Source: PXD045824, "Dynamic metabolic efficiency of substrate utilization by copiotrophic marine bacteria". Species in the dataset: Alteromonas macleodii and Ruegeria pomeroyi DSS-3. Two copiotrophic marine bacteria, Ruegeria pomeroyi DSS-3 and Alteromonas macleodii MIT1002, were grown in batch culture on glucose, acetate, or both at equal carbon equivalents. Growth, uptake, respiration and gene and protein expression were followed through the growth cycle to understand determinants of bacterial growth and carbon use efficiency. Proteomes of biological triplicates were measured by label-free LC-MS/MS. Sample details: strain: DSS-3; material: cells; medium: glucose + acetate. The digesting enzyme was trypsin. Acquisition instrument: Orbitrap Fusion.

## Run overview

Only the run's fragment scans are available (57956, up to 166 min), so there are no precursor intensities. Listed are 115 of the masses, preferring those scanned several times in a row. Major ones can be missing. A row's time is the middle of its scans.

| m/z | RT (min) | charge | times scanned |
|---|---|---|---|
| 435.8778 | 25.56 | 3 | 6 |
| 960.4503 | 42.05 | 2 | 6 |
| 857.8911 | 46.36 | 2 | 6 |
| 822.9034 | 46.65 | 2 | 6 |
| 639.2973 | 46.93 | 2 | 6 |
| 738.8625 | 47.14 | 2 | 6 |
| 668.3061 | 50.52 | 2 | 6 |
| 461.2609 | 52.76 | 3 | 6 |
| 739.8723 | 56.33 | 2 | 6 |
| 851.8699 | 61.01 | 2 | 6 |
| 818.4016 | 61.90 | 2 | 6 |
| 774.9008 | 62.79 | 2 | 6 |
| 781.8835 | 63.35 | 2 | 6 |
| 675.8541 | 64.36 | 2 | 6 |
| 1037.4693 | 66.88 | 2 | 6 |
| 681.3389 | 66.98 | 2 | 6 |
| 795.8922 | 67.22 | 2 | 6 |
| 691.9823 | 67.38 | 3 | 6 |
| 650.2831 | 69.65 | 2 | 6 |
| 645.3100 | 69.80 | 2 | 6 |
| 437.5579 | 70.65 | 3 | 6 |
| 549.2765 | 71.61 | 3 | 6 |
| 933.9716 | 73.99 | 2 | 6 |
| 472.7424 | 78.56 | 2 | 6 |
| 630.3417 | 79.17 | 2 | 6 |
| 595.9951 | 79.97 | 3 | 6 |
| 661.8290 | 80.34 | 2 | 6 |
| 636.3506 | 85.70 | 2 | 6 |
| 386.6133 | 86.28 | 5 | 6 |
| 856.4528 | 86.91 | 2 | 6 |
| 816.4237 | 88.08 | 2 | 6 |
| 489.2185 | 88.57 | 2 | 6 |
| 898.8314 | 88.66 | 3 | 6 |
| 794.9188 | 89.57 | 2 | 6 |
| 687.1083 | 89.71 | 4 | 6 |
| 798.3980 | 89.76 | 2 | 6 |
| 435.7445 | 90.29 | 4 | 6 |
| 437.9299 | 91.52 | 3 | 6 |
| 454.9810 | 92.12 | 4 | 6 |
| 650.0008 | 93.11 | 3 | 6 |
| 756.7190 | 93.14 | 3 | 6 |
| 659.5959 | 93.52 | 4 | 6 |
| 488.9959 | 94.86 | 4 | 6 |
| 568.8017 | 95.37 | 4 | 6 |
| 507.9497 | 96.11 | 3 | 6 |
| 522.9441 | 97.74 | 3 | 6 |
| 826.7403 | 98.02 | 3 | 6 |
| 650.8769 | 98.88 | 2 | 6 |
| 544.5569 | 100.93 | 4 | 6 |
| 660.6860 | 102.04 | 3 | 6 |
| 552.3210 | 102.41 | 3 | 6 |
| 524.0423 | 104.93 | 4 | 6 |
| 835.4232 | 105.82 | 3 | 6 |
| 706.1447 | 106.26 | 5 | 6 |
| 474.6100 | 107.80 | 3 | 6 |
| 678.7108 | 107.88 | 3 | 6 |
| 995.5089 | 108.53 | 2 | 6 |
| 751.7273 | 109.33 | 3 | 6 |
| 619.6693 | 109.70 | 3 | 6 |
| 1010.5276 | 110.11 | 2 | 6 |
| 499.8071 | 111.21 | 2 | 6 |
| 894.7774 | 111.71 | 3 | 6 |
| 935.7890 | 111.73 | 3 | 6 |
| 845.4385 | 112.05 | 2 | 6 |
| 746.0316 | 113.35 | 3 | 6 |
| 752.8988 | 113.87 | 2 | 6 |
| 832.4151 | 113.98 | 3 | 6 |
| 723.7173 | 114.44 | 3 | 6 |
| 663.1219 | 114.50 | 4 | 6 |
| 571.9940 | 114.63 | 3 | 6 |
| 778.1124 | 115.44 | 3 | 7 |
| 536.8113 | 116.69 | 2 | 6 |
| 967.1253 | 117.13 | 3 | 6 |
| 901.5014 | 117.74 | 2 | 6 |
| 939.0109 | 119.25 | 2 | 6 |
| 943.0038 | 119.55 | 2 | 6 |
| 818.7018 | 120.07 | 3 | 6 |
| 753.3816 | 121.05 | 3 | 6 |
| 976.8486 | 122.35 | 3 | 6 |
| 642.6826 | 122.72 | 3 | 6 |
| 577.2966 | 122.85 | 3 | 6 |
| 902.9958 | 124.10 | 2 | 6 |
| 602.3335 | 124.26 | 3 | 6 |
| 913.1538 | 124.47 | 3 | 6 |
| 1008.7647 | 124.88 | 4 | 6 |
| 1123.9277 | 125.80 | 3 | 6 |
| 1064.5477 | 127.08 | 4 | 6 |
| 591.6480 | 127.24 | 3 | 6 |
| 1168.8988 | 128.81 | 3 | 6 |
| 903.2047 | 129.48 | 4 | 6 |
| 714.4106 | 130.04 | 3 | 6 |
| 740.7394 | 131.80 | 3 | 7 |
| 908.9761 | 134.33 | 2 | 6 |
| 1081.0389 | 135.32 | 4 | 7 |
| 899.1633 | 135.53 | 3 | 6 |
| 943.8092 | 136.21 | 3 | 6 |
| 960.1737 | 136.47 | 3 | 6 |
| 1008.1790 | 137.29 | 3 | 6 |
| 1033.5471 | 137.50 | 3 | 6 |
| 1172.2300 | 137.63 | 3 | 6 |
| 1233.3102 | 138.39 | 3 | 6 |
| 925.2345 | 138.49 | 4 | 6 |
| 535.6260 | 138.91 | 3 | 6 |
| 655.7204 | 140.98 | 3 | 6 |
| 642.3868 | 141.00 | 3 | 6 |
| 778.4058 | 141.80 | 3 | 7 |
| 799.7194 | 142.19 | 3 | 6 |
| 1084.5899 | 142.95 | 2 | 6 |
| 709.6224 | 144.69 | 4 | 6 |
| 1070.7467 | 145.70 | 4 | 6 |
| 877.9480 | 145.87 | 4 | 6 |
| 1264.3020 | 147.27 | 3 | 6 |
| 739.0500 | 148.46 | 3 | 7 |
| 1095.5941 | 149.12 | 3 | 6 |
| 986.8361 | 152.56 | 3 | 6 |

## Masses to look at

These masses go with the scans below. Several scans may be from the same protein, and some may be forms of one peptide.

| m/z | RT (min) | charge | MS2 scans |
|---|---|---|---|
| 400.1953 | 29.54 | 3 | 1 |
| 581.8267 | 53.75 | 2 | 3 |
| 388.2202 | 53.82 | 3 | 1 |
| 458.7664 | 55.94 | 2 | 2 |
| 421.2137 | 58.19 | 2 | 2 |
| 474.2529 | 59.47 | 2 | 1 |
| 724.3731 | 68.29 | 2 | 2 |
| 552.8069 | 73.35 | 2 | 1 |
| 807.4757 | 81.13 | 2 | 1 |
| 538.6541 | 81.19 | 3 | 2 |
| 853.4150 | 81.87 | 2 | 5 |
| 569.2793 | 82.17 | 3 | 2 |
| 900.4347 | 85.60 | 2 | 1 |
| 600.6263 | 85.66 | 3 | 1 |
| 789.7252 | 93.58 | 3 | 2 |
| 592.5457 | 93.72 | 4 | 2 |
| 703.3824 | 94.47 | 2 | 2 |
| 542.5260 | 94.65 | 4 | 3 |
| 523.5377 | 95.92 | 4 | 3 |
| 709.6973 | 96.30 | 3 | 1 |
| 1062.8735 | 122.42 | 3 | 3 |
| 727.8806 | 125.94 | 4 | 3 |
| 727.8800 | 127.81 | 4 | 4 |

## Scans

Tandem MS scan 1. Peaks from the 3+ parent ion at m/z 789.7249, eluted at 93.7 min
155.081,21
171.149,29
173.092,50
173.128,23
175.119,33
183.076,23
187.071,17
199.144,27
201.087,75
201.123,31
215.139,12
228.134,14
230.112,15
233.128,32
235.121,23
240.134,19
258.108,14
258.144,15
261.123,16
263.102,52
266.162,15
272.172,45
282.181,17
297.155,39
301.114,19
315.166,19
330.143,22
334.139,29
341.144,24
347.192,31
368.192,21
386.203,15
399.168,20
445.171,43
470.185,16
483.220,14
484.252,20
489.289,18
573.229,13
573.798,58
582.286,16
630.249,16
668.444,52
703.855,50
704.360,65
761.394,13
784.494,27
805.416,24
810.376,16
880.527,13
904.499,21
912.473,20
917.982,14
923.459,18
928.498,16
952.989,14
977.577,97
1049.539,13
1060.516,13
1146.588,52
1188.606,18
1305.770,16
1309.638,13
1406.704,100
Assigned peaks:
347.19 y3
484.25 y4
912.47 y8
1049.54 y9
1146.59 y10
573.80 y10^2
1309.64 y11
1406.70 y12
703.86 y12^2
952.99 y18^2
201.09 b2
183.08 b2-H2O
330.14 b3-H2O
445.17 b4-H2O
573.23 b6-H2O
630.25 b7-H2O
173.09 a2
228.13 internal GGI
240.13 internal GIS-H2O
258.14 internal GIS
301.11 internal DAGG
315.17 internal GGIS
334.14 internal AFD
704.36 y12^2 isotope
Best match: EAFDAGGISIPYPHSVEIHKEA 90%
From: Small-conductance mechanosensitive channel (SPO3496, Q5LMR6)

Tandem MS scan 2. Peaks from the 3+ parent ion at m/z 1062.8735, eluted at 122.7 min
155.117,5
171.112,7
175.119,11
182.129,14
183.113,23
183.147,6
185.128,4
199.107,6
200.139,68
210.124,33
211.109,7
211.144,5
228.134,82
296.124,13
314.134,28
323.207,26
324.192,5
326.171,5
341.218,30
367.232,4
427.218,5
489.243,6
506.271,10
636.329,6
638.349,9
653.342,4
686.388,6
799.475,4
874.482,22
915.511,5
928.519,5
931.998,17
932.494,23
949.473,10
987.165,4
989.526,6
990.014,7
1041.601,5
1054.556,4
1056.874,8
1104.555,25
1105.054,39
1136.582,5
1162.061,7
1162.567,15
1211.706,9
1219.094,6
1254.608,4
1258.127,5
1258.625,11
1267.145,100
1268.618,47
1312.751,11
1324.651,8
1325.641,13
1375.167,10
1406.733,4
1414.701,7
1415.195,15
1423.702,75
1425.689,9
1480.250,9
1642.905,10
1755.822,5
Assigned peaks:
175.12 y1
506.27 y4
653.34 y5
874.48 y15^2
932.00 y16^2
1104.56 y19^2
1162.06 y20^2
1267.15 y22^2
1375.17 y24^2
1423.70 y25^2
949.47 y25^3
1480.25 y26^2
987.17 y26^3
228.13 b2
341.22 b3
489.24 y4-NH3
1258.13 y22-H2O^2
1414.70 y25-H2O^2
1415.20 y25-NH3^2
210.12 b2-H2O
211.11 b2-NH3
323.21 b3-H2O
324.19 b3-NH3
636.33 b6-H2O
1258.63 b23-H2O^2
200.14 a2
1056.87 prec-H2O^3
171.11 internal VA
183.15 internal IP-CO
185.13 internal AL
199.11 internal PT
211.14 internal IP
296.12 internal PTD-H2O
314.13 internal PTD
326.17 internal DPL
427.22 internal IPTD
932.49 y16^2 isotope
1105.05 y19^2 isotope
1162.57 y20^2 isotope
Best match: QVIPTDPLDTEDDSVRVALNQNLFPAYR 90%
From: 7-alpha-hydroxysteroid dehydrogenase, putative (SPO3654, Q5LMA9)

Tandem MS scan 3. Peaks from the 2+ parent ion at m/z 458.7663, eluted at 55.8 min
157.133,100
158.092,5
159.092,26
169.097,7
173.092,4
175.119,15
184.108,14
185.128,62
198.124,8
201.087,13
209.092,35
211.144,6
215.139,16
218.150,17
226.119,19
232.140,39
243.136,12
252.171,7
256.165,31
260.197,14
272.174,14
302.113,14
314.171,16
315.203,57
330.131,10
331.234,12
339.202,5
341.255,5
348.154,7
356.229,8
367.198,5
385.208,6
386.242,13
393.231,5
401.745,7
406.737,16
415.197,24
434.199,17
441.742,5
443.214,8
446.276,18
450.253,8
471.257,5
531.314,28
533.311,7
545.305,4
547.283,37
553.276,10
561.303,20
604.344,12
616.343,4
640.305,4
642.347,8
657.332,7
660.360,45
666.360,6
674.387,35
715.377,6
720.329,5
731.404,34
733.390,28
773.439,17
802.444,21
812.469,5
Assigned peaks:
260.20 y2
446.28 y3
561.30 y4
674.39 y5
401.75 y6^2
356.23 b3
471.26 b4
657.33 b5
393.23 y6-NH3^2
226.12 b2-NH3
339.20 b3-NH3
640.31 b5-NH3
450.25 prec-NH3^2
159.09 W immonium
Best match: NKIDWIK 99%
From: Dihydrolipoyl dehydrogenase (lpdA, Q5LXD1)

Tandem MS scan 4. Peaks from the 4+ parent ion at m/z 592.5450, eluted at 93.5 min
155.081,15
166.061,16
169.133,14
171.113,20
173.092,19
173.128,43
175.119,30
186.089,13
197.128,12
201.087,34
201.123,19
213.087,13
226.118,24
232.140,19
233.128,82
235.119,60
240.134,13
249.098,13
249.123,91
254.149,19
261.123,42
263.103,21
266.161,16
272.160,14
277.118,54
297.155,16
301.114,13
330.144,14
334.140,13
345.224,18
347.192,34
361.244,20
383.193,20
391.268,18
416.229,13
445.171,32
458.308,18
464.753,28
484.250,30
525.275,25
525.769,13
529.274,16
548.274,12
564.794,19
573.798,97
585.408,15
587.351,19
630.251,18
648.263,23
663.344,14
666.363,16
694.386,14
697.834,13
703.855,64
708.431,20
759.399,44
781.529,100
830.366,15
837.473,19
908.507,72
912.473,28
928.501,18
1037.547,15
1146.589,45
Same neutral mass as scan 1, at another charge and at about the same time. The peaks in common include scan 1's b2, y3, y4, y8, y10, y10^2 and y12^2.
Assigned peaks:
347.19 y3
484.25 y4
912.47 y8
525.28 y9^2
1146.59 y10
573.80 y10^2
703.86 y12^2
201.09 b2
648.26 b7
564.79 y10-H2O^2
330.14 b3-H2O
445.17 b4-H2O
630.25 b7-H2O
830.37 b9-H2O
173.09 a2
301.11 internal DAGG
334.14 internal AFD
663.34 internal PHSVEI
Best match: EAFDAGGISIPYPHSVEIHKEA 90%
From: Small-conductance mechanosensitive channel (SPO3496, Q5LMR6)

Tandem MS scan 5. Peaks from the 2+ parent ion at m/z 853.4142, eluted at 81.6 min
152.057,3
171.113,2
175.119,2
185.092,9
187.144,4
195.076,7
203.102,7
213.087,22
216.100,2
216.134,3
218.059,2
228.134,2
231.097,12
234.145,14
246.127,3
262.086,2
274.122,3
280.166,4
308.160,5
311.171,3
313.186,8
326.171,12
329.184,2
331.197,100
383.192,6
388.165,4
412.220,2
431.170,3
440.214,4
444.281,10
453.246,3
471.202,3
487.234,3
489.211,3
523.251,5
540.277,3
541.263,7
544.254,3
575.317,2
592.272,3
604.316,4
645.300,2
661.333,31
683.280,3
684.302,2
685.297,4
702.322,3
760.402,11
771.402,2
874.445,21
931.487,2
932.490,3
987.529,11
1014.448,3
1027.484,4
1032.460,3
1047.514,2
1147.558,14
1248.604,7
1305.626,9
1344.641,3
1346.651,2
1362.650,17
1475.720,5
Assigned peaks:
234.15 y2
331.20 y3
444.28 y4
604.32 y5
661.33 y6
760.40 y7
874.45 y8
987.53 y9
1147.56 y10
1248.60 y11
1305.63 y12
1362.65 y13
231.10 b2
216.13 y2-H2O
313.19 y3-H2O
1344.64 y13-H2O
213.09 b2-H2O
326.17 b3-H2O
383.19 b4-H2O
440.21 b5-H2O
541.26 b6-H2O
1027.48 b10-H2O
203.10 a2
171.11 internal LG
185.09 internal PS
216.10 internal GGT
218.06 internal GC[Carbamidomethyl]
228.13 internal LN
246.13 internal C[Carbamidomethyl]L-CO
262.09 internal TC[Carbamidomethyl]
274.12 internal C[Carbamidomethyl]L
329.18 internal TLGG
388.17 internal C[Carbamidomethyl]LN
431.17 internal NVGC[Carbamidomethyl]
487.23 internal C[Carbamidomethyl]LNV
489.21 internal TC[Carbamidomethyl]LN
Best match: ETLGGTC[Carbamidomethyl]LNVGC[Carbamidomethyl]IPSK 99%
From: Dihydrolipoyl dehydrogenase (lpdA, Q5LXD1)

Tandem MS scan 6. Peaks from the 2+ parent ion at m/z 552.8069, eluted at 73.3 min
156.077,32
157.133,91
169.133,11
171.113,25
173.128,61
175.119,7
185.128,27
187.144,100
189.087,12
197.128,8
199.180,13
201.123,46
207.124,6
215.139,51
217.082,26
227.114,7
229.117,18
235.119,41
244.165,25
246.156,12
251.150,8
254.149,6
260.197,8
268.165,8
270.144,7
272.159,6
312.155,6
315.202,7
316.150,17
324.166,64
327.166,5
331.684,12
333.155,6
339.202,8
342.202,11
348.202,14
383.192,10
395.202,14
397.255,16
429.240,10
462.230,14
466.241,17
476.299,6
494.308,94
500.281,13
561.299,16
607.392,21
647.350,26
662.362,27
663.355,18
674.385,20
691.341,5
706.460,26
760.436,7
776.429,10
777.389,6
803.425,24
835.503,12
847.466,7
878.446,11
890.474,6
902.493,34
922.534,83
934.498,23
Assigned peaks:
156.08 y1
227.11 y2
324.17 y3
395.20 y4
466.24 y5
662.36 y7
331.68 y7^2
777.39 y8
890.47 y9
215.14 b2
197.13 b2-H2O
187.14 a2
268.17 internal PVA
312.16 internal DPV
339.20 internal PVAA
342.20 internal LLD
383.19 internal DPVA
Best match: TLLDPVAAPAH 99%
From: 7-alpha-hydroxysteroid dehydrogenase, putative (SPO3654, Q5LMA9)
Further peaks fit a co-eluting peptide: TVVELVSEAR [z=2] - y1 175.12, b2 201.12, y2 246.16, y4 462.23, y5 561.30, y6 674.39, y7 803.43, y8 902.49

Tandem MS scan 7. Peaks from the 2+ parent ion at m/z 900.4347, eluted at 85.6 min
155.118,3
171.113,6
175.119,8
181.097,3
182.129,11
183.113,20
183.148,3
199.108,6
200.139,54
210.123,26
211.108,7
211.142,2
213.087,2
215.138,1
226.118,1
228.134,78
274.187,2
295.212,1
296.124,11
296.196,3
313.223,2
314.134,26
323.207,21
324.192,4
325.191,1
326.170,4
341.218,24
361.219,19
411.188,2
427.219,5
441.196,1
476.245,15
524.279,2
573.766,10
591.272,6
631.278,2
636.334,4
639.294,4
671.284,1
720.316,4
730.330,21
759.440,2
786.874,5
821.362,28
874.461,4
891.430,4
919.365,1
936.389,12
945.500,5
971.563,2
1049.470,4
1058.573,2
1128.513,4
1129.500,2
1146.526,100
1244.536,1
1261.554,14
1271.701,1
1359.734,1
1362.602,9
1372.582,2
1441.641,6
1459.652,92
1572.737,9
Against scan 2, this peptide measures about 1386.74 Da lighter. Recurring here: that scan's b2, b3 and y1. Shifted by that mass, divided by the ion's charge: scan 2's y22^2 to 573.77 (y10^2 here), y25^2 to 730.33 (y13^2 here), y26^2 to 786.87 (y14^2 here).
Assigned peaks:
175.12 y1
274.19 y2
361.22 y3
476.25 y4
591.27 y5
720.32 y6
821.36 y7
936.39 y8
1049.47 y9
1146.53 y10
573.77 y10^2
1261.55 y11
631.28 y11^2
1362.60 y12
1459.65 y13
730.33 y13^2
1572.74 y14
786.87 y14^2
228.13 b2
341.22 b3
919.37 y8-NH3
1128.51 y10-H2O
1129.50 y10-NH3
1244.54 y11-NH3
1441.64 y13-H2O
210.12 b2-H2O
211.11 b2-NH3
323.21 b3-H2O
324.19 b3-NH3
636.33 b6-H2O
200.14 a2
313.22 a3
891.43 prec-H2O^2
171.11 internal PT-CO
181.10 internal PT-H2O
183.15 internal IP-CO
199.11 internal PT
211.14 internal IP
213.09 internal DP
296.12 internal PTD-H2O
314.13 internal PTD
326.17 internal DPL
411.19 internal PTDP
427.22 internal IPTD
441.20 internal DPLD
639.29 internal PTDPLD
671.28 internal PLDTED
Best match: QVIPTDPLDTEDDSVR 99%
From: 7-alpha-hydroxysteroid dehydrogenase, putative (SPO3654, Q5LMA9)

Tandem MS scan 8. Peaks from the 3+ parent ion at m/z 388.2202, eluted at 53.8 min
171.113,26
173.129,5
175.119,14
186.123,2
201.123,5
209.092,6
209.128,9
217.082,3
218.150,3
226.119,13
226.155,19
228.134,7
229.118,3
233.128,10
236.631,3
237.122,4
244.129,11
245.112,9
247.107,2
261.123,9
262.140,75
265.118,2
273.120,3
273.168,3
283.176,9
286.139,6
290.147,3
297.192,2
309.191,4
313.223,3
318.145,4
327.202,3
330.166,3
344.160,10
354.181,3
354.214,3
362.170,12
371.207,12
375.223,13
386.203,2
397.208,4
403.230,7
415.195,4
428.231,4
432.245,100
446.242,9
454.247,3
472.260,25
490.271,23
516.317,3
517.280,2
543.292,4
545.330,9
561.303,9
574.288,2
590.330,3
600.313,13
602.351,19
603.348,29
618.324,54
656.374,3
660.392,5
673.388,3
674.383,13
Assigned peaks:
262.14 y2
375.22 y3
432.25 y4
545.33 y5
273.17 y5^2
602.35 y6
673.39 y7
226.16 b2
490.27 b4
561.30 b5
618.32 b6
244.13 y2-H2O
245.11 y2-NH3
209.13 b2-NH3
371.21 b3-H2O
472.26 b4-H2O
236.63 b4-H2O^2
237.12 b4-NH3^2
543.29 b5-H2O
600.31 b6-H2O
386.20 b8-NH3^2
590.33 a6
201.12 internal LD-CO
228.13 internal GLG
229.12 internal LD
233.13 internal PY-CO
247.11 internal YT-H2O
261.12 internal PY
265.12 internal YT
286.14 internal GLD
344.16 internal PYT-H2O
362.17 internal PYT
Best match: KPYTAGLGLDK 99%
From: Dihydrolipoyl dehydrogenase (lpdA, Q5LXD1)
Further peaks fit a co-eluting peptide: VASLLDR [z=2] - b2 171.11, y1 175.12, y2 290.15, y3 403.23, y4 516.32, y5 603.35, y6 674.38

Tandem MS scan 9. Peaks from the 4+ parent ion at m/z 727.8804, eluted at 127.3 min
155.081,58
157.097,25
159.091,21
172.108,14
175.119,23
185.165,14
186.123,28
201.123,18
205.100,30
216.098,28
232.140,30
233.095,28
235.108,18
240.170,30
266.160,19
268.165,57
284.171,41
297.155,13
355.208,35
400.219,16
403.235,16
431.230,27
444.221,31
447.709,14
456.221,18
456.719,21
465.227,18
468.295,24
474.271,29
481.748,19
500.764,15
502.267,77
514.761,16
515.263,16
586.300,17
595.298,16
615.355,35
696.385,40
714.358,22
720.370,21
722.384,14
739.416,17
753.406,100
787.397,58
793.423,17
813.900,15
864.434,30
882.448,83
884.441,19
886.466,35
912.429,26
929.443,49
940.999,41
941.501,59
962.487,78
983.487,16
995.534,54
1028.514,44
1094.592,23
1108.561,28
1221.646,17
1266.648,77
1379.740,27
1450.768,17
Assigned peaks:
284.17 y2
355.21 y3
468.30 y4
696.39 y6
753.41 y7
882.45 y8
995.53 y9
1094.59 y10
1266.65 y12
1379.74 y13
1450.77 y14
941.00 y18^2
157.10 b2
400.22 b4
586.30 b5
714.36 b6
929.44 b8
465.23 b8^2
1028.51 b9
514.76 b9^2
266.16 y2-H2O
864.43 y8-H2O
268.17 b3-NH3
456.22 b8-H2O^2
155.08 internal PG
186.12 internal GK
216.10 internal TN
235.11 internal YA
431.23 internal PGIY
502.27 internal PGIYA
159.09 W immonium
515.26 b9^2 isotope
941.50 y18^2 isotope
Best match: VGKDWQTNVPGIYAIGDVIEGPMLAHK 99%
From: Dihydrolipoyl dehydrogenase (lpdA, Q5LXD1)

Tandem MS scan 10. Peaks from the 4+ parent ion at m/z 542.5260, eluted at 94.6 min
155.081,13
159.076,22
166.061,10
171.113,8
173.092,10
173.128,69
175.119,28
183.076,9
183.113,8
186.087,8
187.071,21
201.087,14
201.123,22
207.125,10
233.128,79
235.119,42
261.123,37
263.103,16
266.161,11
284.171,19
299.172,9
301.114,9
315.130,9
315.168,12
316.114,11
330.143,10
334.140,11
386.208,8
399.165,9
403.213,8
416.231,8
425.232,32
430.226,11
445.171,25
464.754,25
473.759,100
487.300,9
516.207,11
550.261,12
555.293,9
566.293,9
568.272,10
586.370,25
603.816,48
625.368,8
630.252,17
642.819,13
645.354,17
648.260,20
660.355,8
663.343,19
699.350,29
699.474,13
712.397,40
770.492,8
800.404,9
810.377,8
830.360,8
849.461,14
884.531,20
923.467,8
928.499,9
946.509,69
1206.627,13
Against scan 4, the neutral mass is about 200.08 Da lighter. Shared peaks include scan 4's b2 and b7. Shifted by that mass, divided by the ion's charge: that scan's y4 to 284.17 (y2 here), y8 to 712.40 (y6 here), y9^2 to 425.23 (y7^2 here), y10 to 946.51 (y8 here), y10^2 to 473.76 (y8^2 here).
Assigned peaks:
284.17 y2
625.37 y5
712.40 y6
849.46 y7
425.23 y7^2
946.51 y8
473.76 y8^2
555.29 y9^2
1206.63 y10
603.82 y10^2
660.36 y11^2
201.09 b2
648.26 b7
266.16 y2-H2O
416.23 y7-H2O^2
928.50 y8-H2O
464.75 y8-H2O^2
183.08 b2-H2O
330.14 b3-H2O
445.17 b4-H2O
516.21 b5-H2O
630.25 b7-H2O
830.36 b9-H2O
173.09 a2
159.08 internal DA-CO
171.11 internal GI
173.13 internal IS-CO
183.11 internal IS-H2O
186.09 internal AGG
187.07 internal DA
201.12 internal IS
207.13 internal PH-CO
233.13 internal PY-CO
235.12 internal PH
261.12 internal PY
263.10 internal FD
299.17 internal AGGI
301.11 internal DAGG
315.17 internal GGIS
334.14 internal AFD
550.26 internal PHSVE
663.34 internal PHSVEI
Best match: EAFDAGGISIPYPHSVEIHK 99%
From: Small-conductance mechanosensitive channel (SPO3496, Q5LMR6)

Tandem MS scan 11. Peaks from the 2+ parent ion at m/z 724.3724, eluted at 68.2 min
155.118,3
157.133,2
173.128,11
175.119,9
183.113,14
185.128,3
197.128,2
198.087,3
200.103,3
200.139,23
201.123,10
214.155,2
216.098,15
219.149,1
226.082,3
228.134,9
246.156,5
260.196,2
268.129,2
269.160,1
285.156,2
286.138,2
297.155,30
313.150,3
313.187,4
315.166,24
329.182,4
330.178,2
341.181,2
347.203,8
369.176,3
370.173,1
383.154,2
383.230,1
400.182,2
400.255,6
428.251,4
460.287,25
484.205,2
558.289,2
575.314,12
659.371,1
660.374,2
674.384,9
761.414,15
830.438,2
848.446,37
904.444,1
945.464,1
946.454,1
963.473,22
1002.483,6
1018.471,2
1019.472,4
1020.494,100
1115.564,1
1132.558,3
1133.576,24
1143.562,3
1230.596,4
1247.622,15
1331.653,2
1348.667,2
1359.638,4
Assigned peaks:
175.12 y1
246.16 y2
347.20 y3
460.29 y4
575.31 y5
674.38 y6
761.41 y7
848.45 y8
963.47 y9
1020.49 y10
1133.58 y11
1247.62 y12
1348.67 y13
201.12 b2
315.17 b3
428.25 b4
330.18 y3-NH3
558.29 y5-NH3
830.44 y8-H2O
945.46 y9-H2O
946.45 y9-NH3
1002.48 y10-H2O
1115.56 y11-H2O
1230.60 y12-NH3
1331.65 y13-NH3
183.11 b2-H2O
297.16 b3-H2O
173.13 a2
400.26 a4
198.09 internal TN-H2O
200.14 internal NL-CO
216.10 internal TN
228.13 internal NL
285.16 internal NLG
286.14 internal LGD
329.18 internal TNL
400.18 internal NLGD
Best match: VTNLGDSSVDLTAR 99%
From: Small-conductance mechanosensitive channel (SPO3496, Q5LMR6)

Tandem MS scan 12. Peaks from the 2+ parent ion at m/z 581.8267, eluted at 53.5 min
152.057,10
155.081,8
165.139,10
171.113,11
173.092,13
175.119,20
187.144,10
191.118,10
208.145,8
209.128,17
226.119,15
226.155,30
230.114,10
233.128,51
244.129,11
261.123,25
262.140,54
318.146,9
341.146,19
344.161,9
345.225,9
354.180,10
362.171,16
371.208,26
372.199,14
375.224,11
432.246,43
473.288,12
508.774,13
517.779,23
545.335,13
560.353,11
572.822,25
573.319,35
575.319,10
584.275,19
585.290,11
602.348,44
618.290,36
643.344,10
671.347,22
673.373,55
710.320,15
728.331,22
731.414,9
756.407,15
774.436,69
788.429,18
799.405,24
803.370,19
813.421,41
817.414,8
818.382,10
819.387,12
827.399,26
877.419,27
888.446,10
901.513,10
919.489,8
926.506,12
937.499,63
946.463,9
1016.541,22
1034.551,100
The same neutral mass as scan 8, at another charge and at about the same time. Recurring here: that scan's b2, y2, y3, y4, y5 and y6.
Assigned peaks:
262.14 y2
375.22 y3
432.25 y4
545.34 y5
602.35 y6
774.44 y8
937.50 y9
1034.55 y10
517.78 y10^2
226.16 b2
731.41 b7
788.43 b8
901.51 b9
1016.54 b10
508.77 b10^2
244.13 y2-H2O
919.49 y9-H2O
208.15 b2-H2O
209.13 b2-NH3
371.21 b3-H2O
572.82 prec-H2O^2
573.32 prec-NH3^2
155.08 internal TA-H2O
171.11 internal GL
173.09 internal TA
230.11 internal TAG
233.13 internal PY-CO
261.12 internal PY
344.16 internal PYT-H2O
362.17 internal PYT
Best match: KPYTAGLGLDK 99%
From: Dihydrolipoyl dehydrogenase (lpdA, Q5LXD1)

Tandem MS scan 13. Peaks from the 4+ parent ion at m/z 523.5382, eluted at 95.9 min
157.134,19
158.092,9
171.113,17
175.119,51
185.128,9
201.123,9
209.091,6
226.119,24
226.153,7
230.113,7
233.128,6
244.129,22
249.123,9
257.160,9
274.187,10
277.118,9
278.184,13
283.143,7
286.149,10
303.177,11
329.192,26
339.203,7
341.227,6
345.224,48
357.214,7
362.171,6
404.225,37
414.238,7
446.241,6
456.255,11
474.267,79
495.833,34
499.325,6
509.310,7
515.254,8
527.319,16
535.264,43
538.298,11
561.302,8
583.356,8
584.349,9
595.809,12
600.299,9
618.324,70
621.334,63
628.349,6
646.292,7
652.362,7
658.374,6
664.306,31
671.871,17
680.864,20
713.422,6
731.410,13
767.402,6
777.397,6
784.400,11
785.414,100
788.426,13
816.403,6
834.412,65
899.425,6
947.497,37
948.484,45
Compared with scan 12, the neutral mass is about 928.48 Da heavier. Recurring here: that scan's b2, b7 and b8.
Assigned peaks:
175.12 y1
303.18 y2
404.23 y3
535.26 y4
664.31 y5
777.40 y6
834.41 y7
947.50 y8
538.30 y9^2
595.81 y10^2
680.86 y12^2
226.15 b2
561.30 b5
618.32 b6
731.41 b7
788.43 b8
158.09 y1-NH3
286.15 y2-NH3
646.29 y5-H2O
816.40 y7-H2O
171.11 internal GL
230.11 internal TQ
244.13 internal DK
357.21 internal LDK
362.17 internal PYT
Best match: KPYTAGLGLDKLGIEMTQR 99%
From: Dihydrolipoyl dehydrogenase (lpdA, Q5LXD1)

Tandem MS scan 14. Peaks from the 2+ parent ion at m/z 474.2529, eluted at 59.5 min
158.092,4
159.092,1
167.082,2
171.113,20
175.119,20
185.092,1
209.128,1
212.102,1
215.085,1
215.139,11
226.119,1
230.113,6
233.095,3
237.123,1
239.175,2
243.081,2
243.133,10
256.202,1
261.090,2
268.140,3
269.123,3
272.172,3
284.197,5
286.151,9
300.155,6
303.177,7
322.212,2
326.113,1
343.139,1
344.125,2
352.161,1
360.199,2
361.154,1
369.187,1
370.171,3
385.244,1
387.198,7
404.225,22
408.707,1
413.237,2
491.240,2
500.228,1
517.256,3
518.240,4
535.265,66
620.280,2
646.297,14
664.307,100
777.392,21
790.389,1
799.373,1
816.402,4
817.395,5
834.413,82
Compared with scan 13, this peptide measures about 1143.63 Da lighter. Shared peaks include scan 13's y1, y2, y3, y4, y5, y6 and y7.
Assigned peaks:
175.12 y1
303.18 y2
404.23 y3
535.27 y4
664.31 y5
777.39 y6
834.41 y7
171.11 b2
284.20 b3
413.24 b4
158.09 y1-NH3
286.15 y2-NH3
387.20 y3-NH3
517.26 y4-H2O
518.24 y4-NH3
646.30 y5-H2O
816.40 y7-H2O
408.71 y7-H2O^2
256.20 a3
385.24 a4
212.10 internal TQ-H2O
215.09 internal MT-H2O
215.14 internal IE-CO
230.11 internal TQ
233.10 internal MT
243.08 internal EM-H2O
243.13 internal IE
261.09 internal EM
300.16 internal GIE
361.15 internal MTQ
Best match: LGIEMTQR 99%
From: Dihydrolipoyl dehydrogenase (lpdA, Q5LXD1)

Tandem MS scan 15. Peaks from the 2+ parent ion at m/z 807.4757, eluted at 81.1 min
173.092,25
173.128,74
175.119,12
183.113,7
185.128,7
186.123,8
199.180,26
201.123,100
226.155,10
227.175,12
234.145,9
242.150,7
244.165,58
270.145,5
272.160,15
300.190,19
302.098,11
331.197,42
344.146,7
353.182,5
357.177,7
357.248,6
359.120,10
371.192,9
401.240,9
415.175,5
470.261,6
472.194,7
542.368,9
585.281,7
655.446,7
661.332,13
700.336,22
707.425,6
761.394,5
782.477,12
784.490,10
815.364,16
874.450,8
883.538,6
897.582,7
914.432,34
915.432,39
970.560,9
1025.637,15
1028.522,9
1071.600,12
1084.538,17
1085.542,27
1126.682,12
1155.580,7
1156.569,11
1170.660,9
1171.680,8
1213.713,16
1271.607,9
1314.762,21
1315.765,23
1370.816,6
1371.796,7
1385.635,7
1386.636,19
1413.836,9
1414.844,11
Assigned peaks:
244.17 y2
357.25 y3
542.37 y5
655.45 y6
784.49 y7
897.58 y8
1025.64 y10
1126.68 y11
1213.71 y12
1314.76 y13
1413.84 y14
707.43 y14^2
201.12 b2
300.19 b3
401.24 b4
1370.82 b14
226.16 y2-H2O
183.11 b2-H2O
470.26 b5-H2O
173.13 a2
185.13 internal AL
186.12 internal GK
242.15 internal GAL
371.19 internal GALE
1315.77 y13 isotope
1414.84 y14 isotope
Best match: TVVTSTGALELGKIPK 99%
From: Dihydrolipoyl dehydrogenase (lpdA, Q5LXD1)

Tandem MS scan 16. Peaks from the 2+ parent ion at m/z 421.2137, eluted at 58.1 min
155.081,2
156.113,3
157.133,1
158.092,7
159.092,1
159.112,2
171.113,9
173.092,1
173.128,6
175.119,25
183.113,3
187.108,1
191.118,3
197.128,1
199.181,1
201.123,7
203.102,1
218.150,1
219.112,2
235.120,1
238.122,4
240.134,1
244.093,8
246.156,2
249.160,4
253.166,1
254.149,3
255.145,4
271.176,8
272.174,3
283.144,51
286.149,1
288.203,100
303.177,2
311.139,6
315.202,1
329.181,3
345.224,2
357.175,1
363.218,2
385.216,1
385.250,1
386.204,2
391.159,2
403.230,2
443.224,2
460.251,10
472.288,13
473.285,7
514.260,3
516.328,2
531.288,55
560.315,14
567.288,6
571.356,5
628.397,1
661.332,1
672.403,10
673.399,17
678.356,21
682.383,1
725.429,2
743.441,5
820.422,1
Assigned peaks:
175.12 y1
288.20 y2
403.23 y3
460.25 y4
531.29 y5
678.36 y6
311.14 b2
158.09 y1-NH3
271.18 y2-NH3
385.22 y3-H2O
386.20 y3-NH3
443.22 y4-NH3
514.26 y5-NH3
661.33 y6-NH3
283.14 a2
191.12 internal FA-CO
219.11 internal FA
244.09 internal AGD
357.18 internal AGDL
391.16 internal FAGD
Best match: YFAGDLR 99%
From: 7-alpha-hydroxysteroid dehydrogenase, putative (SPO3654, Q5LMA9)

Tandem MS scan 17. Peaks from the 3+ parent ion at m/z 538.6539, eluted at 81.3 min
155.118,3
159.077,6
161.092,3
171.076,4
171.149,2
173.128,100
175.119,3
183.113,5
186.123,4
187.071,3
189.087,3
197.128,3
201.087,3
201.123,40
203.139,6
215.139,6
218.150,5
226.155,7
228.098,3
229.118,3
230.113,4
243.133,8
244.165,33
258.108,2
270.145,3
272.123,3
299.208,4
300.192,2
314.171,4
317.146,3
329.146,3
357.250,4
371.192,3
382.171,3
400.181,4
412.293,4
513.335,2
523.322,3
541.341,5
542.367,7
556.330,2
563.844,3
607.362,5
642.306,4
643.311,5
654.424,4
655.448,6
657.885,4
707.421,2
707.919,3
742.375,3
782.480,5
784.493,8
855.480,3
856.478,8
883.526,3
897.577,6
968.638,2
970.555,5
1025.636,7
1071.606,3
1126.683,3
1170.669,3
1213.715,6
The same neutral mass as scan 15, in a different charge state and at about the same time. Recurring here: that scan's y5, y6, y7, y8, y10, y11, y12 and y14^2.
Assigned peaks:
244.17 y2
357.25 y3
542.37 y5
655.45 y6
784.49 y7
897.58 y8
1025.64 y10
1126.68 y11
563.84 y11^2
1213.72 y12
607.36 y12^2
657.89 y13^2
707.42 y14^2
201.12 b2
300.19 b3
226.16 y2-H2O
183.11 b2-H2O
173.13 a2
159.08 internal TG
161.09 internal TS-CO
171.08 internal TS-H2O
186.12 internal GK
189.09 internal TS
215.14 internal LE-CO
230.11 internal TGA
243.13 internal LE
299.21 internal LGK
314.17 internal ALE
317.15 internal STGA
371.19 internal GALE
412.29 internal LGKI
707.92 y14^2 isotope
Best match: TVVTSTGALELGKIPK 99%
From: Dihydrolipoyl dehydrogenase (lpdA, Q5LXD1)

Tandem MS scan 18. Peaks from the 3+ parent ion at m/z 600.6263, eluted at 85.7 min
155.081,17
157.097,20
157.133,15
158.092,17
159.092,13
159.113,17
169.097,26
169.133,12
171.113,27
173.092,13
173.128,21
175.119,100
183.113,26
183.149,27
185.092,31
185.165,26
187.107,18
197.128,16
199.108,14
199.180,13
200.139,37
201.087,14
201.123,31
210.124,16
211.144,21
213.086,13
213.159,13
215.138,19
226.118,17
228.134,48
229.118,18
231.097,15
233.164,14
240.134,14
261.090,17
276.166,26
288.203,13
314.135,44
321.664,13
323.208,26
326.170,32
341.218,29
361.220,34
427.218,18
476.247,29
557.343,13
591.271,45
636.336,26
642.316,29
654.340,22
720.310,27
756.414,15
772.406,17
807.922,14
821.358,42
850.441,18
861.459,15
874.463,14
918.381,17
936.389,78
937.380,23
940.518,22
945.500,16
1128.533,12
Same neutral mass as scan 7, in a different charge state and at about the same time. The peaks in common include scan 7's b3, y1, y3, y4, y5, y6, y7 and y8.
Assigned peaks:
175.12 y1
361.22 y3
476.25 y4
591.27 y5
720.31 y6
821.36 y7
936.39 y8
228.13 b2
341.22 b3
654.34 b6
158.09 y1-NH3
918.38 y8-H2O
210.12 b2-H2O
323.21 b3-H2O
636.34 b6-H2O
200.14 a2
159.11 internal SV-CO
169.10 internal SV-H2O
171.11 internal PT-CO
183.15 internal IP-CO
185.09 internal DP-CO
185.17 internal VI-CO
187.11 internal SV
199.11 internal PT
201.12 internal LD-CO
211.14 internal IP
213.09 internal DP
213.16 internal VI
229.12 internal LD
231.10 internal TE
314.14 internal PTD
326.17 internal DPL
427.22 internal IPTD
Best match: QVIPTDPLDTEDDSVR 99%
From: 7-alpha-hydroxysteroid dehydrogenase, putative (SPO3654, Q5LMA9)

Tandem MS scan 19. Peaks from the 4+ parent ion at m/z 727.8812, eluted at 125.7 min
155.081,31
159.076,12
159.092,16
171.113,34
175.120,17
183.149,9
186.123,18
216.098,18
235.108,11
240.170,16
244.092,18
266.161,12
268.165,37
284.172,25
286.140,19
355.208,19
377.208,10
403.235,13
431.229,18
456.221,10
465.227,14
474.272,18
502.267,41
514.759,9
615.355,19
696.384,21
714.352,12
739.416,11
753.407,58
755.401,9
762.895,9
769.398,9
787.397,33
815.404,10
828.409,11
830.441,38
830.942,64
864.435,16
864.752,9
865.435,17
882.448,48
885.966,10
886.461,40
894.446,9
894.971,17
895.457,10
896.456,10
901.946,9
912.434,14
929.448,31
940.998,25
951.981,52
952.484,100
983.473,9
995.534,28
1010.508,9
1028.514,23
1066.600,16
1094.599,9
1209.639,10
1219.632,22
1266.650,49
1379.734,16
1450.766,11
Same precursor as scan 9, but 2 min earlier. Recurring here: that scan's y7, y8, y9, y10, y12, y13, y14 and y18^2.
Assigned peaks:
284.17 y2
355.21 y3
696.38 y6
753.41 y7
377.21 y7^2
882.45 y8
995.53 y9
1094.60 y10
1209.64 y11
1266.65 y12
1379.73 y13
1450.77 y14
941.00 y18^2
714.35 b6
815.40 b7
929.45 b8
465.23 b8^2
1028.51 b9
514.76 b9^2
266.16 y2-H2O
864.44 y8-H2O
268.17 b3-NH3
456.22 b8-H2O^2
1010.51 b9-H2O
155.08 internal PG
171.11 internal GI
186.12 internal GK
216.10 internal TN
235.11 internal YA
286.14 internal IGD
431.23 internal PGIY
502.27 internal PGIYA
159.09 W immonium
Best match: VGKDWQTNVPGIYAIGDVIEGPMLAHK 99%
From: Dihydrolipoyl dehydrogenase (lpdA, Q5LXD1)

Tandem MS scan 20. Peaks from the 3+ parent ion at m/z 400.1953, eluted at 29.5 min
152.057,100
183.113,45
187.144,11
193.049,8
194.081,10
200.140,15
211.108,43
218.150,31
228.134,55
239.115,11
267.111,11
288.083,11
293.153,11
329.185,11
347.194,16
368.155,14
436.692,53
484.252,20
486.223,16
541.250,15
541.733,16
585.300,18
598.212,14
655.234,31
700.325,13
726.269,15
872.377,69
Assigned peaks:
218.15 y2
347.19 y3
484.25 y4
585.30 y5
293.15 y5^2
700.33 y6
872.38 y8
436.69 y8^2
486.22 y9^2
228.13 b2
329.19 y3-H2O
541.25 y10-H2O^2
211.11 b2-NH3
200.14 a2
239.12 internal TH
267.11 internal HE
288.08 internal GDD
368.16 internal THE
Best match: VQVGDDTHEAK 99%
From: Dihydrolipoyl dehydrogenase (lpdA, Q5LXD1)

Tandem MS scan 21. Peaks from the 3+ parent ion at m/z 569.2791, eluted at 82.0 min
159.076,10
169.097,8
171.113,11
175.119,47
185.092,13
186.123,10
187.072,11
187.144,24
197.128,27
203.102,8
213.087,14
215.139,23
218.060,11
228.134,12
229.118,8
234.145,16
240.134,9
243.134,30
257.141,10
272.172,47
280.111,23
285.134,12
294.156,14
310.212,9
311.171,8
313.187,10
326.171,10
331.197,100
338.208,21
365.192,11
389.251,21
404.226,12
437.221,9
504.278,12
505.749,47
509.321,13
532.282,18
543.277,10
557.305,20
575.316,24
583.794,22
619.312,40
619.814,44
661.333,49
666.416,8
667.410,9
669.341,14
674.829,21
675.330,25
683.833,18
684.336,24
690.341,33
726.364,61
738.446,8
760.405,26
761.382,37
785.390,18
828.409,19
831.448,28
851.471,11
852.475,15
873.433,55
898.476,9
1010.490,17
The same neutral mass as scan 5, at another charge and at about the same time. Shared peaks include scan 5's y2, y3, y6 and y7.
Assigned peaks:
234.15 y2
331.20 y3
661.33 y6
760.41 y7
313.19 y3-H2O
213.09 b2-H2O
326.17 b3-H2O
203.10 a2
Best match: ETLGGTC[Carbamidomethyl]LNVGC[Carbamidomethyl]IPSK 90%
From: Dihydrolipoyl dehydrogenase (lpdA, Q5LXD1)
Further peaks fit a co-eluting peptide: KVEADLDGLADADTIR [z=3] - y1 175.12, y3 389.25, y4 504.28, b5 543.28, y5 575.32, y6 690.34, y7 761.38, b8 828.41

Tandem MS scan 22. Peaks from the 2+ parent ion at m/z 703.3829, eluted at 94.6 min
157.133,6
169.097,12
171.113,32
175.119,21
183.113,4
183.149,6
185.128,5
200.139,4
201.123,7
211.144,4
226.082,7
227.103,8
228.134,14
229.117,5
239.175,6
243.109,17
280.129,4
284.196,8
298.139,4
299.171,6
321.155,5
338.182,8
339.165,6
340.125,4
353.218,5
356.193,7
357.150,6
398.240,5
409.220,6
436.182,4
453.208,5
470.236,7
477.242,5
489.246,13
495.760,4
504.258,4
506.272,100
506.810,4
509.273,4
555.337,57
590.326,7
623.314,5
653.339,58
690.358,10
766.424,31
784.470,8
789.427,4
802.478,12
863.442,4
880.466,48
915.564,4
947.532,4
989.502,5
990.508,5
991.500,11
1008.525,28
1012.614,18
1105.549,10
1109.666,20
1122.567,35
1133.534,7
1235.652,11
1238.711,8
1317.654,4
Relative to scan 2, this peptide measures about 1780.85 Da lighter. Shared peaks include that scan's y1, y4 and y5.
Assigned peaks:
175.12 y1
338.18 y2
409.22 y3
506.27 y4
653.34 y5
766.42 y6
880.47 y7
1008.53 y8
1122.57 y9
1235.65 y10
171.11 b2
284.20 b3
398.24 b4
321.16 y2-NH3
489.25 y4-NH3
863.44 y7-NH3
991.50 y8-NH3
1105.55 y9-NH3
509.27 b5-NH3
623.31 b6-NH3
157.13 internal AL-CO
169.10 internal PA
185.13 internal AL
200.14 internal LN-CO
228.13 internal LN
243.11 internal NQ
299.17 internal ALN
356.19 internal LNQ
357.15 internal NQN
470.24 internal LNQN
Best match: VALNQNLFPAYR 99%
From: 7-alpha-hydroxysteroid dehydrogenase, putative (SPO3654, Q5LMA9)

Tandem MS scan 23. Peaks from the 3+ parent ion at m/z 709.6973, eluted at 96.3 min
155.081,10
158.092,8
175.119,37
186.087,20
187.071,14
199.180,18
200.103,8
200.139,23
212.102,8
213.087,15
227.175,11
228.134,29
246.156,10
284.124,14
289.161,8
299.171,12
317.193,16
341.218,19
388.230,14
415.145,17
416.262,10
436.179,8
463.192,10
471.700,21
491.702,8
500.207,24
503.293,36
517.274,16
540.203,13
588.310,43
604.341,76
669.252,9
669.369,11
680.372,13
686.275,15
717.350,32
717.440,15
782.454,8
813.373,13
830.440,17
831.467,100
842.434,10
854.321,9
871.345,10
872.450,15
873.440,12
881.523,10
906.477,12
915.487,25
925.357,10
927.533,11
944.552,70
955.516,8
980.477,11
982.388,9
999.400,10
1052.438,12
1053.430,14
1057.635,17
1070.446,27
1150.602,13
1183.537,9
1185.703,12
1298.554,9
Assigned peaks:
175.12 y1
246.16 y2
317.19 y3
416.26 y4
503.29 y5
604.34 y6
831.47 y8
944.55 y9
1057.64 y10
1185.70 y12
200.10 b2
500.21 b5
686.28 b7
871.35 b9
1070.45 b12
1183.54 b13
158.09 y1-NH3
927.53 y9-NH3
540.20 b6-NH3
669.25 b7-NH3
854.32 b9-NH3
925.36 b10-NH3
982.39 b11-NH3
1052.44 b12-H2O
1053.43 b12-NH3
186.09 internal GQ
187.07 internal GE
199.18 internal II-CO
200.14 internal IN-CO
227.18 internal II
228.13 internal IN
341.22 internal IIN
Best match: QAGENGEGQAGAIINLTSVAAR 99%
From: 7-alpha-hydroxysteroid dehydrogenase, putative (SPO3654, Q5LMA9)
Further peaks fit a co-eluting peptide: LGVEPDAMPDSDALEAEVNR [z=3] - y2 289.16, y3 388.23, y4 517.27, y5 588.31, y6 717.35, y7 830.44, b13 1298.55

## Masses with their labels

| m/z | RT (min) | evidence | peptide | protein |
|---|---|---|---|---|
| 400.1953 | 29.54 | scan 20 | VQVGDDTHEAK | lpdA |
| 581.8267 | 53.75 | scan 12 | KPYTAGLGLDK | lpdA |
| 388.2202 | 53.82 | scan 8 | KPYTAGLGLDK | lpdA |
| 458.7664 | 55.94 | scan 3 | NKIDWIK | lpdA |
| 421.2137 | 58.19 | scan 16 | YFAGDLR | 7-alpha-hydroxysteroid dehydrogenase, putative (Q5LMA9) |
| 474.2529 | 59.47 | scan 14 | LGIEMTQR | lpdA |
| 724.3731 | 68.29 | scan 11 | VTNLGDSSVDLTAR | Small-conductance mechanosensitive channel (Q5LMR6) |
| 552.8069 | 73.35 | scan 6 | TLLDPVAAPAH | 7-alpha-hydroxysteroid dehydrogenase, putative (Q5LMA9) |
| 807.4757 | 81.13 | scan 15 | TVVTSTGALELGKIPK | lpdA |
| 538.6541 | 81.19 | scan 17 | TVVTSTGALELGKIPK | lpdA |
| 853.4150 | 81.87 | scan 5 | ETLGGTC[Carbamidomethyl]LNVGC[Carbamidomethyl]IPSK | lpdA |
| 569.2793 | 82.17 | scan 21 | ETLGGTC[Carbamidomethyl]LNVGC[Carbamidomethyl]IPSK | lpdA |
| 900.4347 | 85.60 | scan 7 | QVIPTDPLDTEDDSVR | 7-alpha-hydroxysteroid dehydrogenase, putative (Q5LMA9) |
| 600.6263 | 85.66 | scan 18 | QVIPTDPLDTEDDSVR | 7-alpha-hydroxysteroid dehydrogenase, putative (Q5LMA9) |
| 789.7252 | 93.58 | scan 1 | EAFDAGGISIPYPHSVEIHKEA | Small-conductance mechanosensitive channel (Q5LMR6) |
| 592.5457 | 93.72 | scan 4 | EAFDAGGISIPYPHSVEIHKEA | Small-conductance mechanosensitive channel (Q5LMR6) |
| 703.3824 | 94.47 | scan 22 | VALNQNLFPAYR | 7-alpha-hydroxysteroid dehydrogenase, putative (Q5LMA9) |
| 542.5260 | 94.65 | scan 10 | EAFDAGGISIPYPHSVEIHK | Small-conductance mechanosensitive channel (Q5LMR6) |
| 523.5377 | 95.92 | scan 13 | KPYTAGLGLDKLGIEMTQR | lpdA |
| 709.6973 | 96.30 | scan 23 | QAGENGEGQAGAIINLTSVAAR | 7-alpha-hydroxysteroid dehydrogenase, putative (Q5LMA9) |
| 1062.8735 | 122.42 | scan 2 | QVIPTDPLDTEDDSVRVALNQNLFPAYR | 7-alpha-hydroxysteroid dehydrogenase, putative (Q5LMA9) |
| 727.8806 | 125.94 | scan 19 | VGKDWQTNVPGIYAIGDVIEGPMLAHK | lpdA |
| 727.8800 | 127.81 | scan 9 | VGKDWQTNVPGIYAIGDVIEGPMLAHK | lpdA |

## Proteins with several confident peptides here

- Scans 1, 4, 10 and 11: 3 peptides of Small-conductance mechanosensitive channel (SPO3496, Q5LMR6). These scans cover residues 213-226 and 247-268 of its 268 residues.
- Scans 2, 6, 7, 16, 18, 22 and 23: 6 peptides of 7-alpha-hydroxysteroid dehydrogenase, putative (SPO3654, Q5LMA9). These scans cover residues 59-65, 93-120, 132-153 and 256-266 of its 266 residues.
- Scans 3, 5, 8, 9, 12, 13, 14, 15, 17, 19, 20 and 21: 8 peptides of Dihydrolipoyl dehydrogenase (lpdA, Q5LXD1). These scans cover residues 36-51, 106-112, 123-133, 155-170, 270-288 and 293-319 of its 462 residues.